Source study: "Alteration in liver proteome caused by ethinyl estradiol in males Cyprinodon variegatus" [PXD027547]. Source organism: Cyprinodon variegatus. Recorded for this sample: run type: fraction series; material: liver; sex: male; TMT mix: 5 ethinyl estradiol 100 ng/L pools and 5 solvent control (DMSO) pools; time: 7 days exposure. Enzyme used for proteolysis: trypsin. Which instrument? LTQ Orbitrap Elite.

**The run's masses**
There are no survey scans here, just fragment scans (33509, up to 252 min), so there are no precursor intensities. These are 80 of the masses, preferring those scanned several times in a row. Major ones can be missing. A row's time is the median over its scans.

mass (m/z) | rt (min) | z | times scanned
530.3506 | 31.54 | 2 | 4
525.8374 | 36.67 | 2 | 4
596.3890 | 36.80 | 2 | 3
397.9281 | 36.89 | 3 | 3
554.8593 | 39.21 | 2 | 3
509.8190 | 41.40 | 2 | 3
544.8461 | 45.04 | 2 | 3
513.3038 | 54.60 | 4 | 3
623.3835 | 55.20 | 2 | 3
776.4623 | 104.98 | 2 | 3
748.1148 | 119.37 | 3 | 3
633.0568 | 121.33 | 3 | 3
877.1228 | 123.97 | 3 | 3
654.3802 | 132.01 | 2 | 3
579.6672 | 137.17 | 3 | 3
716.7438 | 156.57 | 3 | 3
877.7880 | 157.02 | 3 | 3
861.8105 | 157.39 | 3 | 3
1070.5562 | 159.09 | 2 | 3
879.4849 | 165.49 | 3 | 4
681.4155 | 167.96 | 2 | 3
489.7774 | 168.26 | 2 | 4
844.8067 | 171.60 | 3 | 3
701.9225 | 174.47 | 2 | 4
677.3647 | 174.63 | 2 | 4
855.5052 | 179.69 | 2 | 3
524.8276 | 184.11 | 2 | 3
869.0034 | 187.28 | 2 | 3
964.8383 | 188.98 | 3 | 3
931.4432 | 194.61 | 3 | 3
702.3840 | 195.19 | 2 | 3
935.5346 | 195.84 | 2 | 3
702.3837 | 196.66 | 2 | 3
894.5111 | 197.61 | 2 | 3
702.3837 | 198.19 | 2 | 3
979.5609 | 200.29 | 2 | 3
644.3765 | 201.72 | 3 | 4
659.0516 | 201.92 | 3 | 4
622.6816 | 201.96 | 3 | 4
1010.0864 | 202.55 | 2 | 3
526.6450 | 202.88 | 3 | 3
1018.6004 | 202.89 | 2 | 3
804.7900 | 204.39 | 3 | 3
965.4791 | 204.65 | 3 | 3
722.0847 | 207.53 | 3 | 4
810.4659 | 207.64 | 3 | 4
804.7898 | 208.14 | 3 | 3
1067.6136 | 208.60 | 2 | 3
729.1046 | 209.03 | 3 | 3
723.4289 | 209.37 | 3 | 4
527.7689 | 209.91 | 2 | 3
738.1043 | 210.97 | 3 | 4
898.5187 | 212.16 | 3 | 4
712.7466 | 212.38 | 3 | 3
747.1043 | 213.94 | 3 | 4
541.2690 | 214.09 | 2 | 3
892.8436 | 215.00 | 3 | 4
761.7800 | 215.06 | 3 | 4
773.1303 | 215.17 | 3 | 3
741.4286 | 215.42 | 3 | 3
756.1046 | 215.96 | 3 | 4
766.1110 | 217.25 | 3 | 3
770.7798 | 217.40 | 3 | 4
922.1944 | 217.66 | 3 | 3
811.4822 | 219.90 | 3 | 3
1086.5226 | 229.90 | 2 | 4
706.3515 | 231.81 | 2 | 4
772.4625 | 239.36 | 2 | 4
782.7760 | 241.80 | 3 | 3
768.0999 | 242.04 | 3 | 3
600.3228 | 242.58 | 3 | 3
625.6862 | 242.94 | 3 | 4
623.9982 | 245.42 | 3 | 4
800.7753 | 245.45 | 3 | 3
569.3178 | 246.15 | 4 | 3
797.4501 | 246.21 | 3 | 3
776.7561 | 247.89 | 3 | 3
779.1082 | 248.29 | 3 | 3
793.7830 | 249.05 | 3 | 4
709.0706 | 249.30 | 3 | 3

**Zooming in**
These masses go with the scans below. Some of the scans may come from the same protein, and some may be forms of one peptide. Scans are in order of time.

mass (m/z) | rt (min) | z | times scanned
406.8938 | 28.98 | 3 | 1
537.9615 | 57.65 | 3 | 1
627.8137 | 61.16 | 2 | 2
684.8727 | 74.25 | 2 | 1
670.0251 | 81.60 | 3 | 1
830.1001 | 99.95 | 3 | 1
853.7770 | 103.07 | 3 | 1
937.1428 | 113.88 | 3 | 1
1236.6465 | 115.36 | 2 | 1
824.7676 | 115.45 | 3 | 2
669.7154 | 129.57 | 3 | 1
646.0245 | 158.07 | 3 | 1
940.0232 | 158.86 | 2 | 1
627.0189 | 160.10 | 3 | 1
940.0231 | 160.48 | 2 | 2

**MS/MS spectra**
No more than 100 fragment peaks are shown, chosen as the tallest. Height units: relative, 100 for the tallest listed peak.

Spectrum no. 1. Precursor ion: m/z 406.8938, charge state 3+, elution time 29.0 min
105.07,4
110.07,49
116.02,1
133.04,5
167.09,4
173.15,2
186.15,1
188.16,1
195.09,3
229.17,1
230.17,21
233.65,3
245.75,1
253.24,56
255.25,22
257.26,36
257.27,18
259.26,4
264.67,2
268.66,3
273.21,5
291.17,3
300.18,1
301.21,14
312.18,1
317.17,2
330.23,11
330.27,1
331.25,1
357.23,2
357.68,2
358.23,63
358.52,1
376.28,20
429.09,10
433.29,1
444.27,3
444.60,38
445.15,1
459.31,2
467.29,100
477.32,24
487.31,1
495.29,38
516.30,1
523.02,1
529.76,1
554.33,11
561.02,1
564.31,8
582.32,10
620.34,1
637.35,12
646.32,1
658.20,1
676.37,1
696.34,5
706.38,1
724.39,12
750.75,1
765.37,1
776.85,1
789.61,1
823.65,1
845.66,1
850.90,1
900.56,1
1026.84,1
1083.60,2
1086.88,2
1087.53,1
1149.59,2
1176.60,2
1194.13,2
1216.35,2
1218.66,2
Top hit: (tmt)-AGHSC(cam)TK(tmt) [0.99]
Ions assigned:
110.07: imm. H
133.04: imm. C(cam)
167.09: internal GH-CO
195.09: internal GH
230.17: intact tag
273.21: a1
301.21: b1
330.23: a2
358.23: b2
376.28: y1
459.31: y2-H2O
467.29: a3
477.32: y2
495.29: b3
554.33: a4
564.31: b4-H2O
582.32: b4
637.35: y3
706.38: y4-H2O
724.39: y4
1218.66: prec

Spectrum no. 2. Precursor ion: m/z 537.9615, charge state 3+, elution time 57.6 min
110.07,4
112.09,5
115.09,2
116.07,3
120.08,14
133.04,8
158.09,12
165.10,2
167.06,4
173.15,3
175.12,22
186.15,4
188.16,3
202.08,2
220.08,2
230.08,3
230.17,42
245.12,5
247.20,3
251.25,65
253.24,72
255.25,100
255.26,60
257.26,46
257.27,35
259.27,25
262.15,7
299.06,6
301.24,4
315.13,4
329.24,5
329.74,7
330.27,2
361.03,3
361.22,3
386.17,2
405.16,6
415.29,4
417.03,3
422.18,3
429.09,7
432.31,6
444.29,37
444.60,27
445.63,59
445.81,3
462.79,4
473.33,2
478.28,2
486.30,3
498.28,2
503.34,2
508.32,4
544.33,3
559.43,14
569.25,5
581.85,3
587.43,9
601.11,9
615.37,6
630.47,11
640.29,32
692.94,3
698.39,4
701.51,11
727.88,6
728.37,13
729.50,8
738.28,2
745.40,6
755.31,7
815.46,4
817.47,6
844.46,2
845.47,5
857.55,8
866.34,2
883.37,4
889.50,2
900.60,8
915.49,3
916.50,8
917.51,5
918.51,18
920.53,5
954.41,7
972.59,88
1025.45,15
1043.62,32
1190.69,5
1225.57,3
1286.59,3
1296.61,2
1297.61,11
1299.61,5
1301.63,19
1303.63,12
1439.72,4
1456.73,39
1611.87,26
Top hit: (tmt)-K(tmt)AAQDAFC(cam)SR [0.99]
Ions assigned:
112.09: imm. R-NH3
120.08: imm. F
133.04: imm. C(cam)
158.09: y1-NH3
175.12: y1
230.17: intact tag
245.12: y2-NH3
262.15: y2
315.13: internal AQD
329.74: b2 2+
386.17: internal AAQD
405.16: y3-NH3
422.18: y3
478.28: b5-NH3 2+
559.43: a1
569.25: y4
587.43: b1
630.47: a2
640.29: y5
701.51: a3
729.50: b3
738.28: y6-NH3
755.31: y6
857.55: b4
866.34: y7-NH3
883.37: y7
954.41: y8
972.59: b5
1025.45: y9
1043.62: b6
1190.69: b7
1611.87: prec

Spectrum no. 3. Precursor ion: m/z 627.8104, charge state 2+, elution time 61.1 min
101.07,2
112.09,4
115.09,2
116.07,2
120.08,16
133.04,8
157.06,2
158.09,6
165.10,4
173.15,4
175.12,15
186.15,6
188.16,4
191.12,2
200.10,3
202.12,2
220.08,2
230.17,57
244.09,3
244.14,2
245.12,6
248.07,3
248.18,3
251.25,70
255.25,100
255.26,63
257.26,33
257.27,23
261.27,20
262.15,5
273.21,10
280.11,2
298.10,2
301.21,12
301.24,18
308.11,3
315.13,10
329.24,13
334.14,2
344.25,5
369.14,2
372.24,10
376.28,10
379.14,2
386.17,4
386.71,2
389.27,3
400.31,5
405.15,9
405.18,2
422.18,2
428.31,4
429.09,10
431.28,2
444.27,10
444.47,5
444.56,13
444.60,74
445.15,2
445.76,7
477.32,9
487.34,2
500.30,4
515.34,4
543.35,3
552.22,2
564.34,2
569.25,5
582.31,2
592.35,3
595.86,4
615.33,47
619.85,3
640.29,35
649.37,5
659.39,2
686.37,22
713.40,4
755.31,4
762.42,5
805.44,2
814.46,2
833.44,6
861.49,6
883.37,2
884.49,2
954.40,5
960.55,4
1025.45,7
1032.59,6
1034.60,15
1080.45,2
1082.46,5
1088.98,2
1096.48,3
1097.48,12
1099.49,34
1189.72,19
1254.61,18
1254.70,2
Compared with scan 2, the neutral mass is about 357.26 Da lighter. Shared peaks include that scan's y1, y2, y3, y4, y5, y6, y7 and y8. Shifted by that mass: scan 2's b3 to 372.24 (b2 here), b4 to 500.30 (b3 here), b5 to 615.33 (b4 here), b6 to 686.37 (b5 here), b7 to 833.44 (b6 here).
Top hit: (tmt)-AAQDAFC(cam)SR [0.99]
Ions assigned:
101.07: imm. Q
112.09: imm. R-NH3
120.08: imm. F
133.04: imm. C(cam)
158.09: y1-NH3
175.12: y1
230.17: intact tag
244.14: y2-H2O
245.12: y2-NH3
262.15: y2
273.21: a1
301.21: b1
315.13: internal AQD
334.14: internal DAF
344.25: a2
372.24: b2
379.14: internal AFC(cam)
386.17: internal AQDA
405.15: y3-NH3
422.18: y3
500.30: b3
552.22: y4-NH3
569.25: y4
615.33: b4
640.29: y5
686.37: b5
755.31: y6
805.44: a6
833.44: b6
883.37: y7
954.40: y8
1254.61: prec

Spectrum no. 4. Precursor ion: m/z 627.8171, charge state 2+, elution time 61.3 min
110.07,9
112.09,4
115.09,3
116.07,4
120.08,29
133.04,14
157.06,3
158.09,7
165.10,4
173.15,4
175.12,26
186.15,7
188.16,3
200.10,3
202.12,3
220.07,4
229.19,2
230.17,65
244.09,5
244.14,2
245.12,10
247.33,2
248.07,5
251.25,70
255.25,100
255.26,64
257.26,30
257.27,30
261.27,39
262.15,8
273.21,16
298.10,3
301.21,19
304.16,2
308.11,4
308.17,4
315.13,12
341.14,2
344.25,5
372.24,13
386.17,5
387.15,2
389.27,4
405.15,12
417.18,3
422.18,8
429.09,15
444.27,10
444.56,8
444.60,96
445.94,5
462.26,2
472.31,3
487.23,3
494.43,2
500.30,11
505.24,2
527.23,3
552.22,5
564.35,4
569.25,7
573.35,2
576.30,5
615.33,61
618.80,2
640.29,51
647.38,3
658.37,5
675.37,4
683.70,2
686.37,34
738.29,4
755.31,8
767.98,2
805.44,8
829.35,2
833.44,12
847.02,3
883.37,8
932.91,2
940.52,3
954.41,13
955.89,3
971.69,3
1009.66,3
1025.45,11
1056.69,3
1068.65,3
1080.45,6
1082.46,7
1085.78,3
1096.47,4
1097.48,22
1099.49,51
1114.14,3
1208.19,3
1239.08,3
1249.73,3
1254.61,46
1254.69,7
Same precursor as scan 3 and at about the same time. Shared peaks include scan 3's y1, y2, y3, y4, y5, y6, y7 and y8.
Top hit: (tmt)-AAQDAFC(cam)SR [0.90]
Ions assigned:
112.09: imm. R-NH3
120.08: imm. F
133.04: imm. C(cam)
158.09: y1-NH3
175.12: y1
230.17: intact tag
244.14: y2-H2O
245.12: y2-NH3
262.15: y2
273.21: a1
301.21: b1
315.13: internal AQD
344.25: a2
372.24: b2
386.17: internal AQDA
405.15: y3-NH3
422.18: y3
472.31: a3
500.30: b3
552.22: y4-NH3
569.25: y4
615.33: b4
618.80: prec-H2O 2+
640.29: y5
658.37: a5
686.37: b5
738.29: y6-NH3
755.31: y6
805.44: a6
833.44: b6
883.37: y7
954.41: y8
1254.61: prec

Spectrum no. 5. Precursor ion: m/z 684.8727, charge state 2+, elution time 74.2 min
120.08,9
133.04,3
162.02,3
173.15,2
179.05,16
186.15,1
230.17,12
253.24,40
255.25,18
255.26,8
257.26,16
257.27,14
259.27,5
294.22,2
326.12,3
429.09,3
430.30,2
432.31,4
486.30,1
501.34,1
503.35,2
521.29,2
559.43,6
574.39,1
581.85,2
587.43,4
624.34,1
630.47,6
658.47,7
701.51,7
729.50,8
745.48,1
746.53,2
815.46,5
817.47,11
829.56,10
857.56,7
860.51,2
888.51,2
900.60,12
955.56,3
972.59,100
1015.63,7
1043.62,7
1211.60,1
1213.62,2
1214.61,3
Relative to scan 2, this peptide measures about 243.13 Da lighter. The peaks in common include that scan's b1, b3, b4, b5 and b6. Moved by the same mass: that scan's y3 to 179.05 (y1 here), y4 to 326.12 (y2 here).
Top hit: (tmt)-K(tmt)AAQDAFC(cam) [0.99]
Ions assigned:
120.08: imm. F
133.04: imm. C(cam)
179.05: y1
230.17: intact tag
326.12: y2
559.43: a1
587.43: b1
630.47: a2
658.47: b2
701.51: a3
729.50: b3
829.56: a4
857.56: b4
955.56: b5-NH3
972.59: b5
1015.63: a6
1043.62: b6

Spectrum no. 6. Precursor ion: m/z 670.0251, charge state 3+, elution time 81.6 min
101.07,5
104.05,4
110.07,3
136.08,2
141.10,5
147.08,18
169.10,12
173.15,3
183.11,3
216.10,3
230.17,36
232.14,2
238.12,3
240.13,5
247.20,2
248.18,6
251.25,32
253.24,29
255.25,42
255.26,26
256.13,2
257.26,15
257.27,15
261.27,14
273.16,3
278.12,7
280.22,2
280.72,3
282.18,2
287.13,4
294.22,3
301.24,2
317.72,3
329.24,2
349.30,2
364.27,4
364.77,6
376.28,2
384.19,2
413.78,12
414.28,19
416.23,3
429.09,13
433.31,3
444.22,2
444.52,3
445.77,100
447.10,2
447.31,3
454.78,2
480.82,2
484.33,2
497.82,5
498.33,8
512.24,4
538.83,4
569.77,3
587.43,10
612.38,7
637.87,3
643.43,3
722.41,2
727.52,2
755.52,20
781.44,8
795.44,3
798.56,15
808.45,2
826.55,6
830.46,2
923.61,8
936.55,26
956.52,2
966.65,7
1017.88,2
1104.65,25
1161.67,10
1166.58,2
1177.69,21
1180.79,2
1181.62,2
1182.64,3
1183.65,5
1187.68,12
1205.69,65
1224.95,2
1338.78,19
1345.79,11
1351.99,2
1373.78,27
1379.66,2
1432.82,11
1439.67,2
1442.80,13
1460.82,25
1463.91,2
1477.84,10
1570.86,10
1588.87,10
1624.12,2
Top hit: (tmt)-GEYK(tmt)PATPASQAAMQ [0.99]
Ions assigned:
101.07: imm. Q
104.05: imm. M
136.08: imm. Y
147.08: y1
230.17: intact tag
238.12: internal PAS-H2O
256.13: internal PAS
278.12: y2
287.13: internal ASQ
384.19: internal PASQ
416.23: b2
830.46: b12 2+
936.55: b4
1104.65: b6
1177.69: a7
1187.68: b7-H2O
1205.69: b7
1345.79: a9
1373.78: b9
1432.82: a10
1442.80: b10-H2O
1460.82: b10
1570.86: b11-H2O
1588.87: b11

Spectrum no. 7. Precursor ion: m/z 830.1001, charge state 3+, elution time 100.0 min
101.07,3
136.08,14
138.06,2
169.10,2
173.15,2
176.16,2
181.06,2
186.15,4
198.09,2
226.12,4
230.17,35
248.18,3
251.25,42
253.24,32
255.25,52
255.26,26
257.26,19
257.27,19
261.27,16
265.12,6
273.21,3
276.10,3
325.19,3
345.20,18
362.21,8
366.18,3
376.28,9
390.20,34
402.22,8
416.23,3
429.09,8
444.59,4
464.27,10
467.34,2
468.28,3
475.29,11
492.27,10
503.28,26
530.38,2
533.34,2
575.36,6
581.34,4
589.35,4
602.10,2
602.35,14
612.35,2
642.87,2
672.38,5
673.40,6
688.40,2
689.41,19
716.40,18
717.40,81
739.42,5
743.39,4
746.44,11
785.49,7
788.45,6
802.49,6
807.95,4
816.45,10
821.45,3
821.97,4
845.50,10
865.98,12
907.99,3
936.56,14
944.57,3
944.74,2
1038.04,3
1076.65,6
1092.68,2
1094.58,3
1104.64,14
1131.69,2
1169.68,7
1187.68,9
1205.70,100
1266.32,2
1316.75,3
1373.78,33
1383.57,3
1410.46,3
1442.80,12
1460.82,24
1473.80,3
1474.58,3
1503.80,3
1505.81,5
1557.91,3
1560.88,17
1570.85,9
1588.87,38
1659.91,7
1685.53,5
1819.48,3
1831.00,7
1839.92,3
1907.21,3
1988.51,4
Against scan 6, the neutral mass is about 480.22 Da heavier. The peaks in common include that scan's b2, b4, b6, b7, b9, b10 and b11.
Top hit: (tmt)-GEYK(tmt)PATPASQAAM(ox)QSLYT [0.99]
Ions assigned:
101.07: imm. Q
136.08: imm. Y
230.17: intact tag
265.12: y2-H2O
416.23: b2
642.87: b8-H2O 2+
821.45: b12-H2O 2+
865.98: b13 2+
936.56: b4
1038.04: b16-H2O 2+
1076.65: a6
1094.58: b17-H2O 2+
1104.64: b6
1187.68: b7-H2O
1205.70: b7
1373.78: b9
1442.80: b10-H2O
1460.82: b10
1560.88: a11
1570.85: b11-H2O
1588.87: b11
1659.91: b12

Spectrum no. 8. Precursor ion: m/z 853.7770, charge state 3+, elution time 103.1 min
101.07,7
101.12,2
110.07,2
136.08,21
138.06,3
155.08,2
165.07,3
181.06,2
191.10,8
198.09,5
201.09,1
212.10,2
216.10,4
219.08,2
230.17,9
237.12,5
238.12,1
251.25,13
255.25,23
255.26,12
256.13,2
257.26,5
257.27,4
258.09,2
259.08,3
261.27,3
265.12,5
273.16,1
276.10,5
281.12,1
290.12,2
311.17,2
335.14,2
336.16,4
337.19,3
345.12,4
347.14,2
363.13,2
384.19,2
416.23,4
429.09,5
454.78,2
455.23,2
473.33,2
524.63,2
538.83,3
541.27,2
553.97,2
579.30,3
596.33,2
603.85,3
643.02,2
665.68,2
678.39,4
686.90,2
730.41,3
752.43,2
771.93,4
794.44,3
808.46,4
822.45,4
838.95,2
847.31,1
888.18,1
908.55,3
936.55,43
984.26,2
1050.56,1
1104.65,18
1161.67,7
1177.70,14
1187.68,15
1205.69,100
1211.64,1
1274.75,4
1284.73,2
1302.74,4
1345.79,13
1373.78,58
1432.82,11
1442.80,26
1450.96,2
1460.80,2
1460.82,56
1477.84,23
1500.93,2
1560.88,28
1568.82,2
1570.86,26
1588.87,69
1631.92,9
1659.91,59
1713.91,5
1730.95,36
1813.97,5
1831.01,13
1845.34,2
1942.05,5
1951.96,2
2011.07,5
Relative to scan 7, this peptide measures about 71.03 Da heavier. The peaks in common include that scan's b2, b4, b6, b7, b9, b10, b11 and b12.
Top hit: (tmt)-GEYK(tmt)PATPASQAAM(ox)QSLYTA [0.99]
Ions assigned:
101.07: imm. Q
136.08: imm. Y
191.10: y2
198.09: internal SQ-H2O
216.10: internal SQ
219.08: internal AM(ox)
230.17: intact tag
237.12: internal YT-CO
238.12: internal PAS-H2O
256.13: internal PAS
265.12: internal YT
276.10: internal M(ox)Q
290.12: internal AAM(ox)
336.16: y3-H2O
345.12: internal M(ox)QS-H2O
347.14: internal AM(ox)Q
363.13: internal M(ox)QS
384.19: internal PASQ
416.23: b2
455.23: internal PASQA
579.30: b3
678.39: b9-H2O 2+
908.55: a4
936.55: b4
1104.65: b6
1177.70: a7
1187.68: b7-H2O
1205.69: b7
1274.75: a8
1284.73: b8-H2O
1302.74: b8
1345.79: a9
1373.78: b9
1432.82: a10
1442.80: b10-H2O
1460.82: b10
1560.88: a11
1570.86: b11-H2O
1588.87: b11
1631.92: a12
1659.91: b12
1713.91: b13-NH3
1730.95: b13
1942.05: b15-CH4SO

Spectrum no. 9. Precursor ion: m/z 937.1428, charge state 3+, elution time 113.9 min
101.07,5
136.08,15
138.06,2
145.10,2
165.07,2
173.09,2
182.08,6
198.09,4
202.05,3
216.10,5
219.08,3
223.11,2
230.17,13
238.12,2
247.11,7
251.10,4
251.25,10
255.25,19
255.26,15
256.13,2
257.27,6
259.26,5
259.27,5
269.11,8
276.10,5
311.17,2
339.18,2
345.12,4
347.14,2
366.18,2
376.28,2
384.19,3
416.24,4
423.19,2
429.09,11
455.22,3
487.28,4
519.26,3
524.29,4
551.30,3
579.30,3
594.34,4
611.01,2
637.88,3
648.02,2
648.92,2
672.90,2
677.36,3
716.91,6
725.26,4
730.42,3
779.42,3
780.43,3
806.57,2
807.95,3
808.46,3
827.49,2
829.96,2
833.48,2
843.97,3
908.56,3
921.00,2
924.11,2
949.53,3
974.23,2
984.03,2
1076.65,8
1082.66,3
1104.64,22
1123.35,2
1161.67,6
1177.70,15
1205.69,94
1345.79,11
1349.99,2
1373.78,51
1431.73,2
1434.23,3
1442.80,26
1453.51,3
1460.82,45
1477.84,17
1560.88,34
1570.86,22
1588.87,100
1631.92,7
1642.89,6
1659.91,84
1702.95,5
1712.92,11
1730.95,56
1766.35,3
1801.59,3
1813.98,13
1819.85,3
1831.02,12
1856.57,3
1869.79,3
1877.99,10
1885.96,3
Relative to scan 8, this peptide measures about 250.10 Da heavier. The peaks in common include scan 8's b3, b6, b7, b9, b10, b11, b12 and b13.
Top hit: (tmt)-GEYK(tmt)PATPASQAAM(ox)QSLYTASY [0.99]
Ions assigned:
101.07: imm. Q
136.08: imm. Y
145.10: internal AT-CO
173.09: internal AT
182.08: y1
198.09: internal SQ-H2O
216.10: internal SQ
219.08: internal AM(ox)
230.17: intact tag
238.12: internal PAS-H2O
251.10: y2-H2O
256.13: internal PAS
269.11: y2
276.10: internal M(ox)Q
347.14: internal AM(ox)Q
384.19: internal PASQ
416.24: b2
423.19: y4-H2O
455.22: internal PASQA
551.30: a3
579.30: b3
594.34: b7-H2O 2+
1076.65: a6
1104.64: b6
1177.70: a7
1205.69: b7
1345.79: a9
1373.78: b9
1442.80: b10-H2O
1460.82: b10
1560.88: a11
1570.86: b11-H2O
1588.87: b11
1631.92: a12
1642.89: b12-NH3
1659.91: b12
1702.95: a13
1712.92: b13-H2O
1730.95: b13
1813.98: b14-CH4SO
1877.99: b14

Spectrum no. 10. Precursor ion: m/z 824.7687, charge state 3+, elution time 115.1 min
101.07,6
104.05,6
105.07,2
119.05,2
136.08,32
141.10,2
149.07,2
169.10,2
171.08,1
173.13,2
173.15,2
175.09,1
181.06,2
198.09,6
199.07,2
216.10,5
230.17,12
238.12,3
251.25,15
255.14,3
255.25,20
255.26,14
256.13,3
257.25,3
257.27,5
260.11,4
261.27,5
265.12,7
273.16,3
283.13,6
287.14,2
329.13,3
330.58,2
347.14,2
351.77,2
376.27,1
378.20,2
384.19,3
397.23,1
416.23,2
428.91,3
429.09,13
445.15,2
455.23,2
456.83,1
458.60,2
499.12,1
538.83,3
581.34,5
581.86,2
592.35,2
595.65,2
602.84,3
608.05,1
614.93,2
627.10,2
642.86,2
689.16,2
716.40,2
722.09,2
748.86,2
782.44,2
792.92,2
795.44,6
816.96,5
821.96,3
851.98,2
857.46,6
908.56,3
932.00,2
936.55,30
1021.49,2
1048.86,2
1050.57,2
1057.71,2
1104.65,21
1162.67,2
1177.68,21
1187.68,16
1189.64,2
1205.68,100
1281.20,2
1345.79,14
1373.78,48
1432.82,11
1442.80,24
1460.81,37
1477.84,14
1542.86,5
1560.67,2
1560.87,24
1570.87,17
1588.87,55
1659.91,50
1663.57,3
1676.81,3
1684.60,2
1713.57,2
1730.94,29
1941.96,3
Against scan 7, this peptide measures about 15.99 Da lighter. Shared peaks include that scan's b2, b4, b6, b7, b9, b10, b11 and b12.
Top hit: (tmt)-GEYK(tmt)PATPASQAAMQSLYT [0.99]
Ions assigned:
101.07: imm. Q
104.05: imm. M
136.08: imm. Y
141.10: internal PA-CO
169.10: internal PA
198.09: internal SQ-H2O
216.10: internal SQ
230.17: intact tag
238.12: internal PAS-H2O
256.13: internal PAS
260.11: internal MQ
265.12: y2-H2O
283.13: y2
287.14: internal ASQ
329.13: internal MQS-H2O
347.14: internal MQS
378.20: y3-H2O
384.19: internal PASQ
416.23: b2
455.23: internal PASQA
642.86: b8-H2O 2+
857.46: b13-NH3 2+
908.56: a4
936.55: b4
1104.65: b6
1187.68: b7-H2O
1205.68: b7
1345.79: a9
1373.78: b9
1432.82: a10
1442.80: b10-H2O
1460.81: b10
1560.87: a11
1570.87: b11-H2O
1588.87: b11
1659.91: b12
1730.94: b13

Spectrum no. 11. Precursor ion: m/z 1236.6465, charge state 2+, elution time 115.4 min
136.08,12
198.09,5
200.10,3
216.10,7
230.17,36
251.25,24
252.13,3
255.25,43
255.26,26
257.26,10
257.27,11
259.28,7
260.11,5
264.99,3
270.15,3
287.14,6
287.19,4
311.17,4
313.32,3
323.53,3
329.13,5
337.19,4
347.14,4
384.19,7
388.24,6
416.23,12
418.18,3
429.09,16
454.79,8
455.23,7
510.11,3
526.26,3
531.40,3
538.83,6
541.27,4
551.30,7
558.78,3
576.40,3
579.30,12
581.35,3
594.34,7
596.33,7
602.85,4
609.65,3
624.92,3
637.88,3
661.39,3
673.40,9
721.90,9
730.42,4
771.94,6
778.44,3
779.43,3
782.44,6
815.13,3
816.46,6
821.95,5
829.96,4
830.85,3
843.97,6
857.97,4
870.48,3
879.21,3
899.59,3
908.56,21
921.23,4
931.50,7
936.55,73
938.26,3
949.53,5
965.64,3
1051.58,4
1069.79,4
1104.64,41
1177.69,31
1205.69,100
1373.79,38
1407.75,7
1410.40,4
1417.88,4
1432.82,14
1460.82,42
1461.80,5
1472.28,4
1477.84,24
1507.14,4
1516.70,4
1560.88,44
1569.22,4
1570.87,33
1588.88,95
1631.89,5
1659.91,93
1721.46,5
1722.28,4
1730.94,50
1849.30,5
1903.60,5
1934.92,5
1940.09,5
The same neutral mass as scan 10, at another charge and at about the same time. The peaks in common include scan 10's b4, b6, b7, b9, b10, b11, b12 and b13.
Top hit: (tmt)-GEYK(tmt)PATPASQAAMQSLYT [0.99]
Ions assigned:
136.08: imm. Y
198.09: internal SQ-H2O
200.10: internal QA
216.10: internal SQ
230.17: intact tag
252.13: internal PAT-H2O
260.11: internal MQ
270.15: internal PAT
287.14: internal ASQ
287.19: b1
329.13: internal MQS-H2O
347.14: internal MQS
384.19: internal PASQ
388.24: a2
416.23: b2
418.18: internal AMQS
455.23: internal PASQA
526.26: internal PASQAA
551.30: a3
579.30: b3
721.90: b10-H2O 2+
821.95: b12-NH3 2+
908.56: a4
931.50: b14 2+
936.55: b4
1104.64: b6
1205.69: b7
1373.79: b9
1432.82: a10
1460.82: b10
1560.88: a11
1570.87: b11-H2O
1588.88: b11
1659.91: b12
1730.94: b13

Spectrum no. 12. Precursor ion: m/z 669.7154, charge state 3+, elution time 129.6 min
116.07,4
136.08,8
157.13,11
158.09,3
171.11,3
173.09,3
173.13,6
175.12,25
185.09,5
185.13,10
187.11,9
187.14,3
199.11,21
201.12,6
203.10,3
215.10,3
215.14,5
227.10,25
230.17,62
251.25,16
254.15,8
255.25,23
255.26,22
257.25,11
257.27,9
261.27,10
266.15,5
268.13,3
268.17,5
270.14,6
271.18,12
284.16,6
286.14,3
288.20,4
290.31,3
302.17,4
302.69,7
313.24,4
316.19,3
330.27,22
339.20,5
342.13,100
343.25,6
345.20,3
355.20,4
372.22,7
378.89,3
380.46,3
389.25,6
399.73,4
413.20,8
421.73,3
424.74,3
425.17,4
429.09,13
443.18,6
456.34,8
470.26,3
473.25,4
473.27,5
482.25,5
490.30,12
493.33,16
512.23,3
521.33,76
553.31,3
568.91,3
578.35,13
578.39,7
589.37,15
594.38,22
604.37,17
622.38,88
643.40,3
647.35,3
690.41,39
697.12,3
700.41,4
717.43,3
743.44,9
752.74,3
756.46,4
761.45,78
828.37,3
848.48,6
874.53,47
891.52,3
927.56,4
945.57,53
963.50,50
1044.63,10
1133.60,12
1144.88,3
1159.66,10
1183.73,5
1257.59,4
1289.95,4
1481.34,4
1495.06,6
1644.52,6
Top hit: K(tmt)YTPEDVAIATVTTLR [0.99]
Ions assigned:
136.08: imm. Y
157.13: internal AI-CO
158.09: y1-NH3
171.11: internal VA
173.09: internal AT
173.13: internal TV-CO
175.12: y1
185.09: internal TT-H2O
185.13: internal AI
187.11: internal DV-CO
187.14: internal TL-CO
199.11: internal TP
201.12: internal TV
203.10: internal TT
215.10: internal DV
215.14: internal TL
227.10: internal PE
230.17: intact tag
271.18: y2-NH3
284.16: internal TVT-H2O
286.14: internal DVA
288.20: y2
302.17: internal TVT
302.69: b3-H2O 2+
316.19: internal TTL
330.27: a1
342.13: internal PED
372.22: y3-NH3
389.25: y3
424.74: b5 2+
443.18: internal TPED
473.25: b6-H2O 2+
473.27: y4-NH3
482.25: b6 2+
490.30: y4
493.33: a2
512.23: internal PEDVA
521.33: b2
589.37: y5
594.38: a3
604.37: b3-H2O
622.38: b3
690.41: y6
743.44: y7-H2O
761.45: y7
848.48: b5
874.53: y8
927.56: y9-H2O
945.57: y9
963.50: b6
1044.63: y10
1133.60: b8
1159.66: y11

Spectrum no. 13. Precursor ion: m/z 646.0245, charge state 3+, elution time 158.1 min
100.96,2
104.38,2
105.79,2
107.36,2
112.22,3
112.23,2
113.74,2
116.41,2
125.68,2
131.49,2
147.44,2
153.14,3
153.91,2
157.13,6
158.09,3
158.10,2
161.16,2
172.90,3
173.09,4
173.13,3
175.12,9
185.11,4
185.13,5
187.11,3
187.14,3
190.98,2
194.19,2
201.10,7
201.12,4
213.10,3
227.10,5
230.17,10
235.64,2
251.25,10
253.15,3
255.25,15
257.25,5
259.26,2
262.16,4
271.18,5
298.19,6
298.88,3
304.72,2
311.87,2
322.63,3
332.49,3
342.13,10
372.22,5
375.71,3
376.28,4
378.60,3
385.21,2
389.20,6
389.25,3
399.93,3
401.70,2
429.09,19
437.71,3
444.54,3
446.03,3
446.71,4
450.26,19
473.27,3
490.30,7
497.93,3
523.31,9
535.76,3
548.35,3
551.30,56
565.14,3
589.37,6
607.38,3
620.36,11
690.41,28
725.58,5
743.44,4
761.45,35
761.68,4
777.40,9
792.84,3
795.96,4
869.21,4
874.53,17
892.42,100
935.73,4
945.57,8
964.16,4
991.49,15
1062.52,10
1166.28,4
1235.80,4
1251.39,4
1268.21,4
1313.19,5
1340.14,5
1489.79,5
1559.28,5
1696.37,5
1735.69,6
Top hit: unidentified

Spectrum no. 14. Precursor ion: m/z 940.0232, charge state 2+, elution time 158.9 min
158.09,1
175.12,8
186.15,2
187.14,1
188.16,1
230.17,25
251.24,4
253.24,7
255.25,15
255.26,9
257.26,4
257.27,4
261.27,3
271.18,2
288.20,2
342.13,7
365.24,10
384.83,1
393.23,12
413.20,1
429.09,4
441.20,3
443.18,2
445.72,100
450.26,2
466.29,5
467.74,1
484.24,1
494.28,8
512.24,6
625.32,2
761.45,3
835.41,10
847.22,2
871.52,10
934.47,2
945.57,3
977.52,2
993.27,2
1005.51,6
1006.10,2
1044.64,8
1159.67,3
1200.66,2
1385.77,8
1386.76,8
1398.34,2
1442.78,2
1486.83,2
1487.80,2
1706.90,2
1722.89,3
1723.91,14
Compared with scan 12, this peptide measures about 128.09 Da lighter. The peaks in common include that scan's y1, y2, y7, y9, y10 and y11. Moved by the same mass: scan 12's b2 to 393.23 (b1 here), b3 to 494.28 (b2 here), b6 to 835.41 (b5 here), b8 to 1005.51 (b7 here).
Top hit: (tmt)-YTPEDVAIATVTTLR [0.99]
Ions assigned:
158.09: y1-NH3
175.12: y1
230.17: intact tag
271.18: y2-NH3
288.20: y2
342.13: internal PED
365.24: a1
393.23: b1
441.20: internal PEDV
443.18: internal TPED
466.29: a2
494.28: b2
512.24: internal PEDVA
625.32: internal PEDVAI
761.45: y7
835.41: b5
934.47: b6
945.57: y9
1005.51: b7
1044.64: y10
1159.67: y11
1385.77: y13
1386.76: y13 isotope
1486.83: y14

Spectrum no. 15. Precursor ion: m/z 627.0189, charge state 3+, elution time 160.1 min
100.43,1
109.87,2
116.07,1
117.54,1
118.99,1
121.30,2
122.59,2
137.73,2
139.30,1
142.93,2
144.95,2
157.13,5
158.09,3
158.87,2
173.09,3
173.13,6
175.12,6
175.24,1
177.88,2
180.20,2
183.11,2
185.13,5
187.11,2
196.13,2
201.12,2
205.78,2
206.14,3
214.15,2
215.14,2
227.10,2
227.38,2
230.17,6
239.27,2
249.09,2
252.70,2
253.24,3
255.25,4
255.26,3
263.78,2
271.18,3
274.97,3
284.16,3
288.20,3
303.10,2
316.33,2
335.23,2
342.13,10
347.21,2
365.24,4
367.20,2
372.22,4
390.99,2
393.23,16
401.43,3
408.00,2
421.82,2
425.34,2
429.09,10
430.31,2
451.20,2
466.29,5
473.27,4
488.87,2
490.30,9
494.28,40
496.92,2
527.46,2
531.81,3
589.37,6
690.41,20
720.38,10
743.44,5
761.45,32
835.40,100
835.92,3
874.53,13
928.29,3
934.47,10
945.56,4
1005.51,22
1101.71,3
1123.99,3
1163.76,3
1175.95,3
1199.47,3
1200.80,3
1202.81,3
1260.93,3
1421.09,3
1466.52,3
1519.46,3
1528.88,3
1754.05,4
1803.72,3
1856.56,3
Same neutral mass as scan 14, in a different charge state. The peaks in common include scan 14's b1, b2, b5, b6, b7, y1, y2 and y7.
Top hit: (tmt)-YTPEDVAIATVTTLR [0.99]
Ions assigned:
157.13: internal AI-CO
158.09: y1-NH3
173.09: internal AT
173.13: internal TV-CO
175.12: y1
183.11: internal TV-H2O
185.13: internal AI
201.12: internal TV
215.14: internal TL
227.10: internal PE
230.17: intact tag
271.18: y2-NH3
288.20: y2
342.13: internal PED
365.24: a1
372.22: y3-NH3
393.23: b1
466.29: a2
473.27: y4-NH3
490.30: y4
494.28: b2
589.37: y5
690.41: y6
720.38: b4
743.44: y7-H2O
761.45: y7
835.40: b5
874.53: y8
934.47: b6
1005.51: b7

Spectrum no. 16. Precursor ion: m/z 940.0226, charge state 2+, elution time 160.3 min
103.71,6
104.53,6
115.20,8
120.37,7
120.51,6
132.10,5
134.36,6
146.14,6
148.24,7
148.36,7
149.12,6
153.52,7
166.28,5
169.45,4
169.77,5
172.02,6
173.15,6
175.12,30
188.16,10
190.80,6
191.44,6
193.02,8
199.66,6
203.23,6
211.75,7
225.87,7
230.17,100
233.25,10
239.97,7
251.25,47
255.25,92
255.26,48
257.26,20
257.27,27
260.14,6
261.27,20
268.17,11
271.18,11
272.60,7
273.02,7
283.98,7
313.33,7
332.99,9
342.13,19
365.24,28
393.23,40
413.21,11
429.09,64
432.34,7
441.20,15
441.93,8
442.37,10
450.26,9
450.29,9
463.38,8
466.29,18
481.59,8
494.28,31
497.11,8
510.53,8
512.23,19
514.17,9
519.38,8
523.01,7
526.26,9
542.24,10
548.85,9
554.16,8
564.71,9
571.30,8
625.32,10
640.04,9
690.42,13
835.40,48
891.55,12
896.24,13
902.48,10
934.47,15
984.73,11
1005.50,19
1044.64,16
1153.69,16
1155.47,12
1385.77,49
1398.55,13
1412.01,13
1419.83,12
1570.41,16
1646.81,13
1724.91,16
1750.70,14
Same precursor as scan 14. The peaks in common include that scan's b1, b2, b5, b6, b7, y1, y10 and y13.
Top hit: (tmt)-YTPEDVAIATVTTLR [0.99]
Ions assigned:
175.12: y1
230.17: intact tag
271.18: y2-NH3
342.13: internal PED
365.24: a1
393.23: b1
441.20: internal PEDV
466.29: a2
494.28: b2
512.23: internal PEDVA
625.32: internal PEDVAI
690.42: y6
835.40: b5
934.47: b6
1005.50: b7
1044.64: y10
1385.77: y13

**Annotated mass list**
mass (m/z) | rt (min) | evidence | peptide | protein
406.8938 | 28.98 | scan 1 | (tmt)-AGHSC(cam)TK(tmt) | Fructose-bisphosphate aldolase (A0A3Q2GRH8)
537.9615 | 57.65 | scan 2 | (tmt)-K(tmt)AAQDAFC(cam)SR | Fructose-bisphosphate aldolase (A0A3Q2GRH8)
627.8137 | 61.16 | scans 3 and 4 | (tmt)-AAQDAFC(cam)SR | Fructose-bisphosphate aldolase (A0A3Q2GRH8)
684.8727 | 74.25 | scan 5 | (tmt)-K(tmt)AAQDAFC(cam) | Fructose-bisphosphate aldolase (A0A3Q2GRH8)
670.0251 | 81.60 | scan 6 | (tmt)-GEYK(tmt)PATPASQAAMQ | Fructose-bisphosphate aldolase (A0A3Q2GRH8)
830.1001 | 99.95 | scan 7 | (tmt)-GEYK(tmt)PATPASQAAM(ox)QSLYT | Fructose-bisphosphate aldolase (A0A3Q2GRH8)
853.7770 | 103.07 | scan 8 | (tmt)-GEYK(tmt)PATPASQAAM(ox)QSLYTA | Fructose-bisphosphate aldolase (A0A3Q2GRH8)
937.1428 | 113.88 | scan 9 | (tmt)-GEYK(tmt)PATPASQAAM(ox)QSLYTASY | Fructose-bisphosphate aldolase (A0A3Q2GRH8)
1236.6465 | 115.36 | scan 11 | (tmt)-GEYK(tmt)PATPASQAAMQSLYT | Fructose-bisphosphate aldolase (A0A3Q2GRH8)
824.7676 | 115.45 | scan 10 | (tmt)-GEYK(tmt)PATPASQAAMQSLYT | Fructose-bisphosphate aldolase (A0A3Q2GRH8)
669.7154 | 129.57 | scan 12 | K(tmt)YTPEDVAIATVTTLR | Fructose-bisphosphate aldolase (A0A3Q2GRH8)
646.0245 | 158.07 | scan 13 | unknown | -
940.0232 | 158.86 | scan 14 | (tmt)-YTPEDVAIATVTTLR | Fructose-bisphosphate aldolase (A0A3Q2GRH8)
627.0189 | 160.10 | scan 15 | (tmt)-YTPEDVAIATVTTLR | Fructose-bisphosphate aldolase (A0A3Q2GRH8)
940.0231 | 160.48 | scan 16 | (tmt)-YTPEDVAIATVTTLR | Fructose-bisphosphate aldolase (A0A3Q2GRH8)

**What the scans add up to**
- Scans 1, 2, 3, 4, 5, 6, 7, 8, 9, 10, 11, 12, 14, 15 and 16: 10 peptides of Fructose-bisphosphate aldolase (A0A3Q2GRH8). These scans cover residues 236-258, 322-331 and 341-362 of its 364 residues.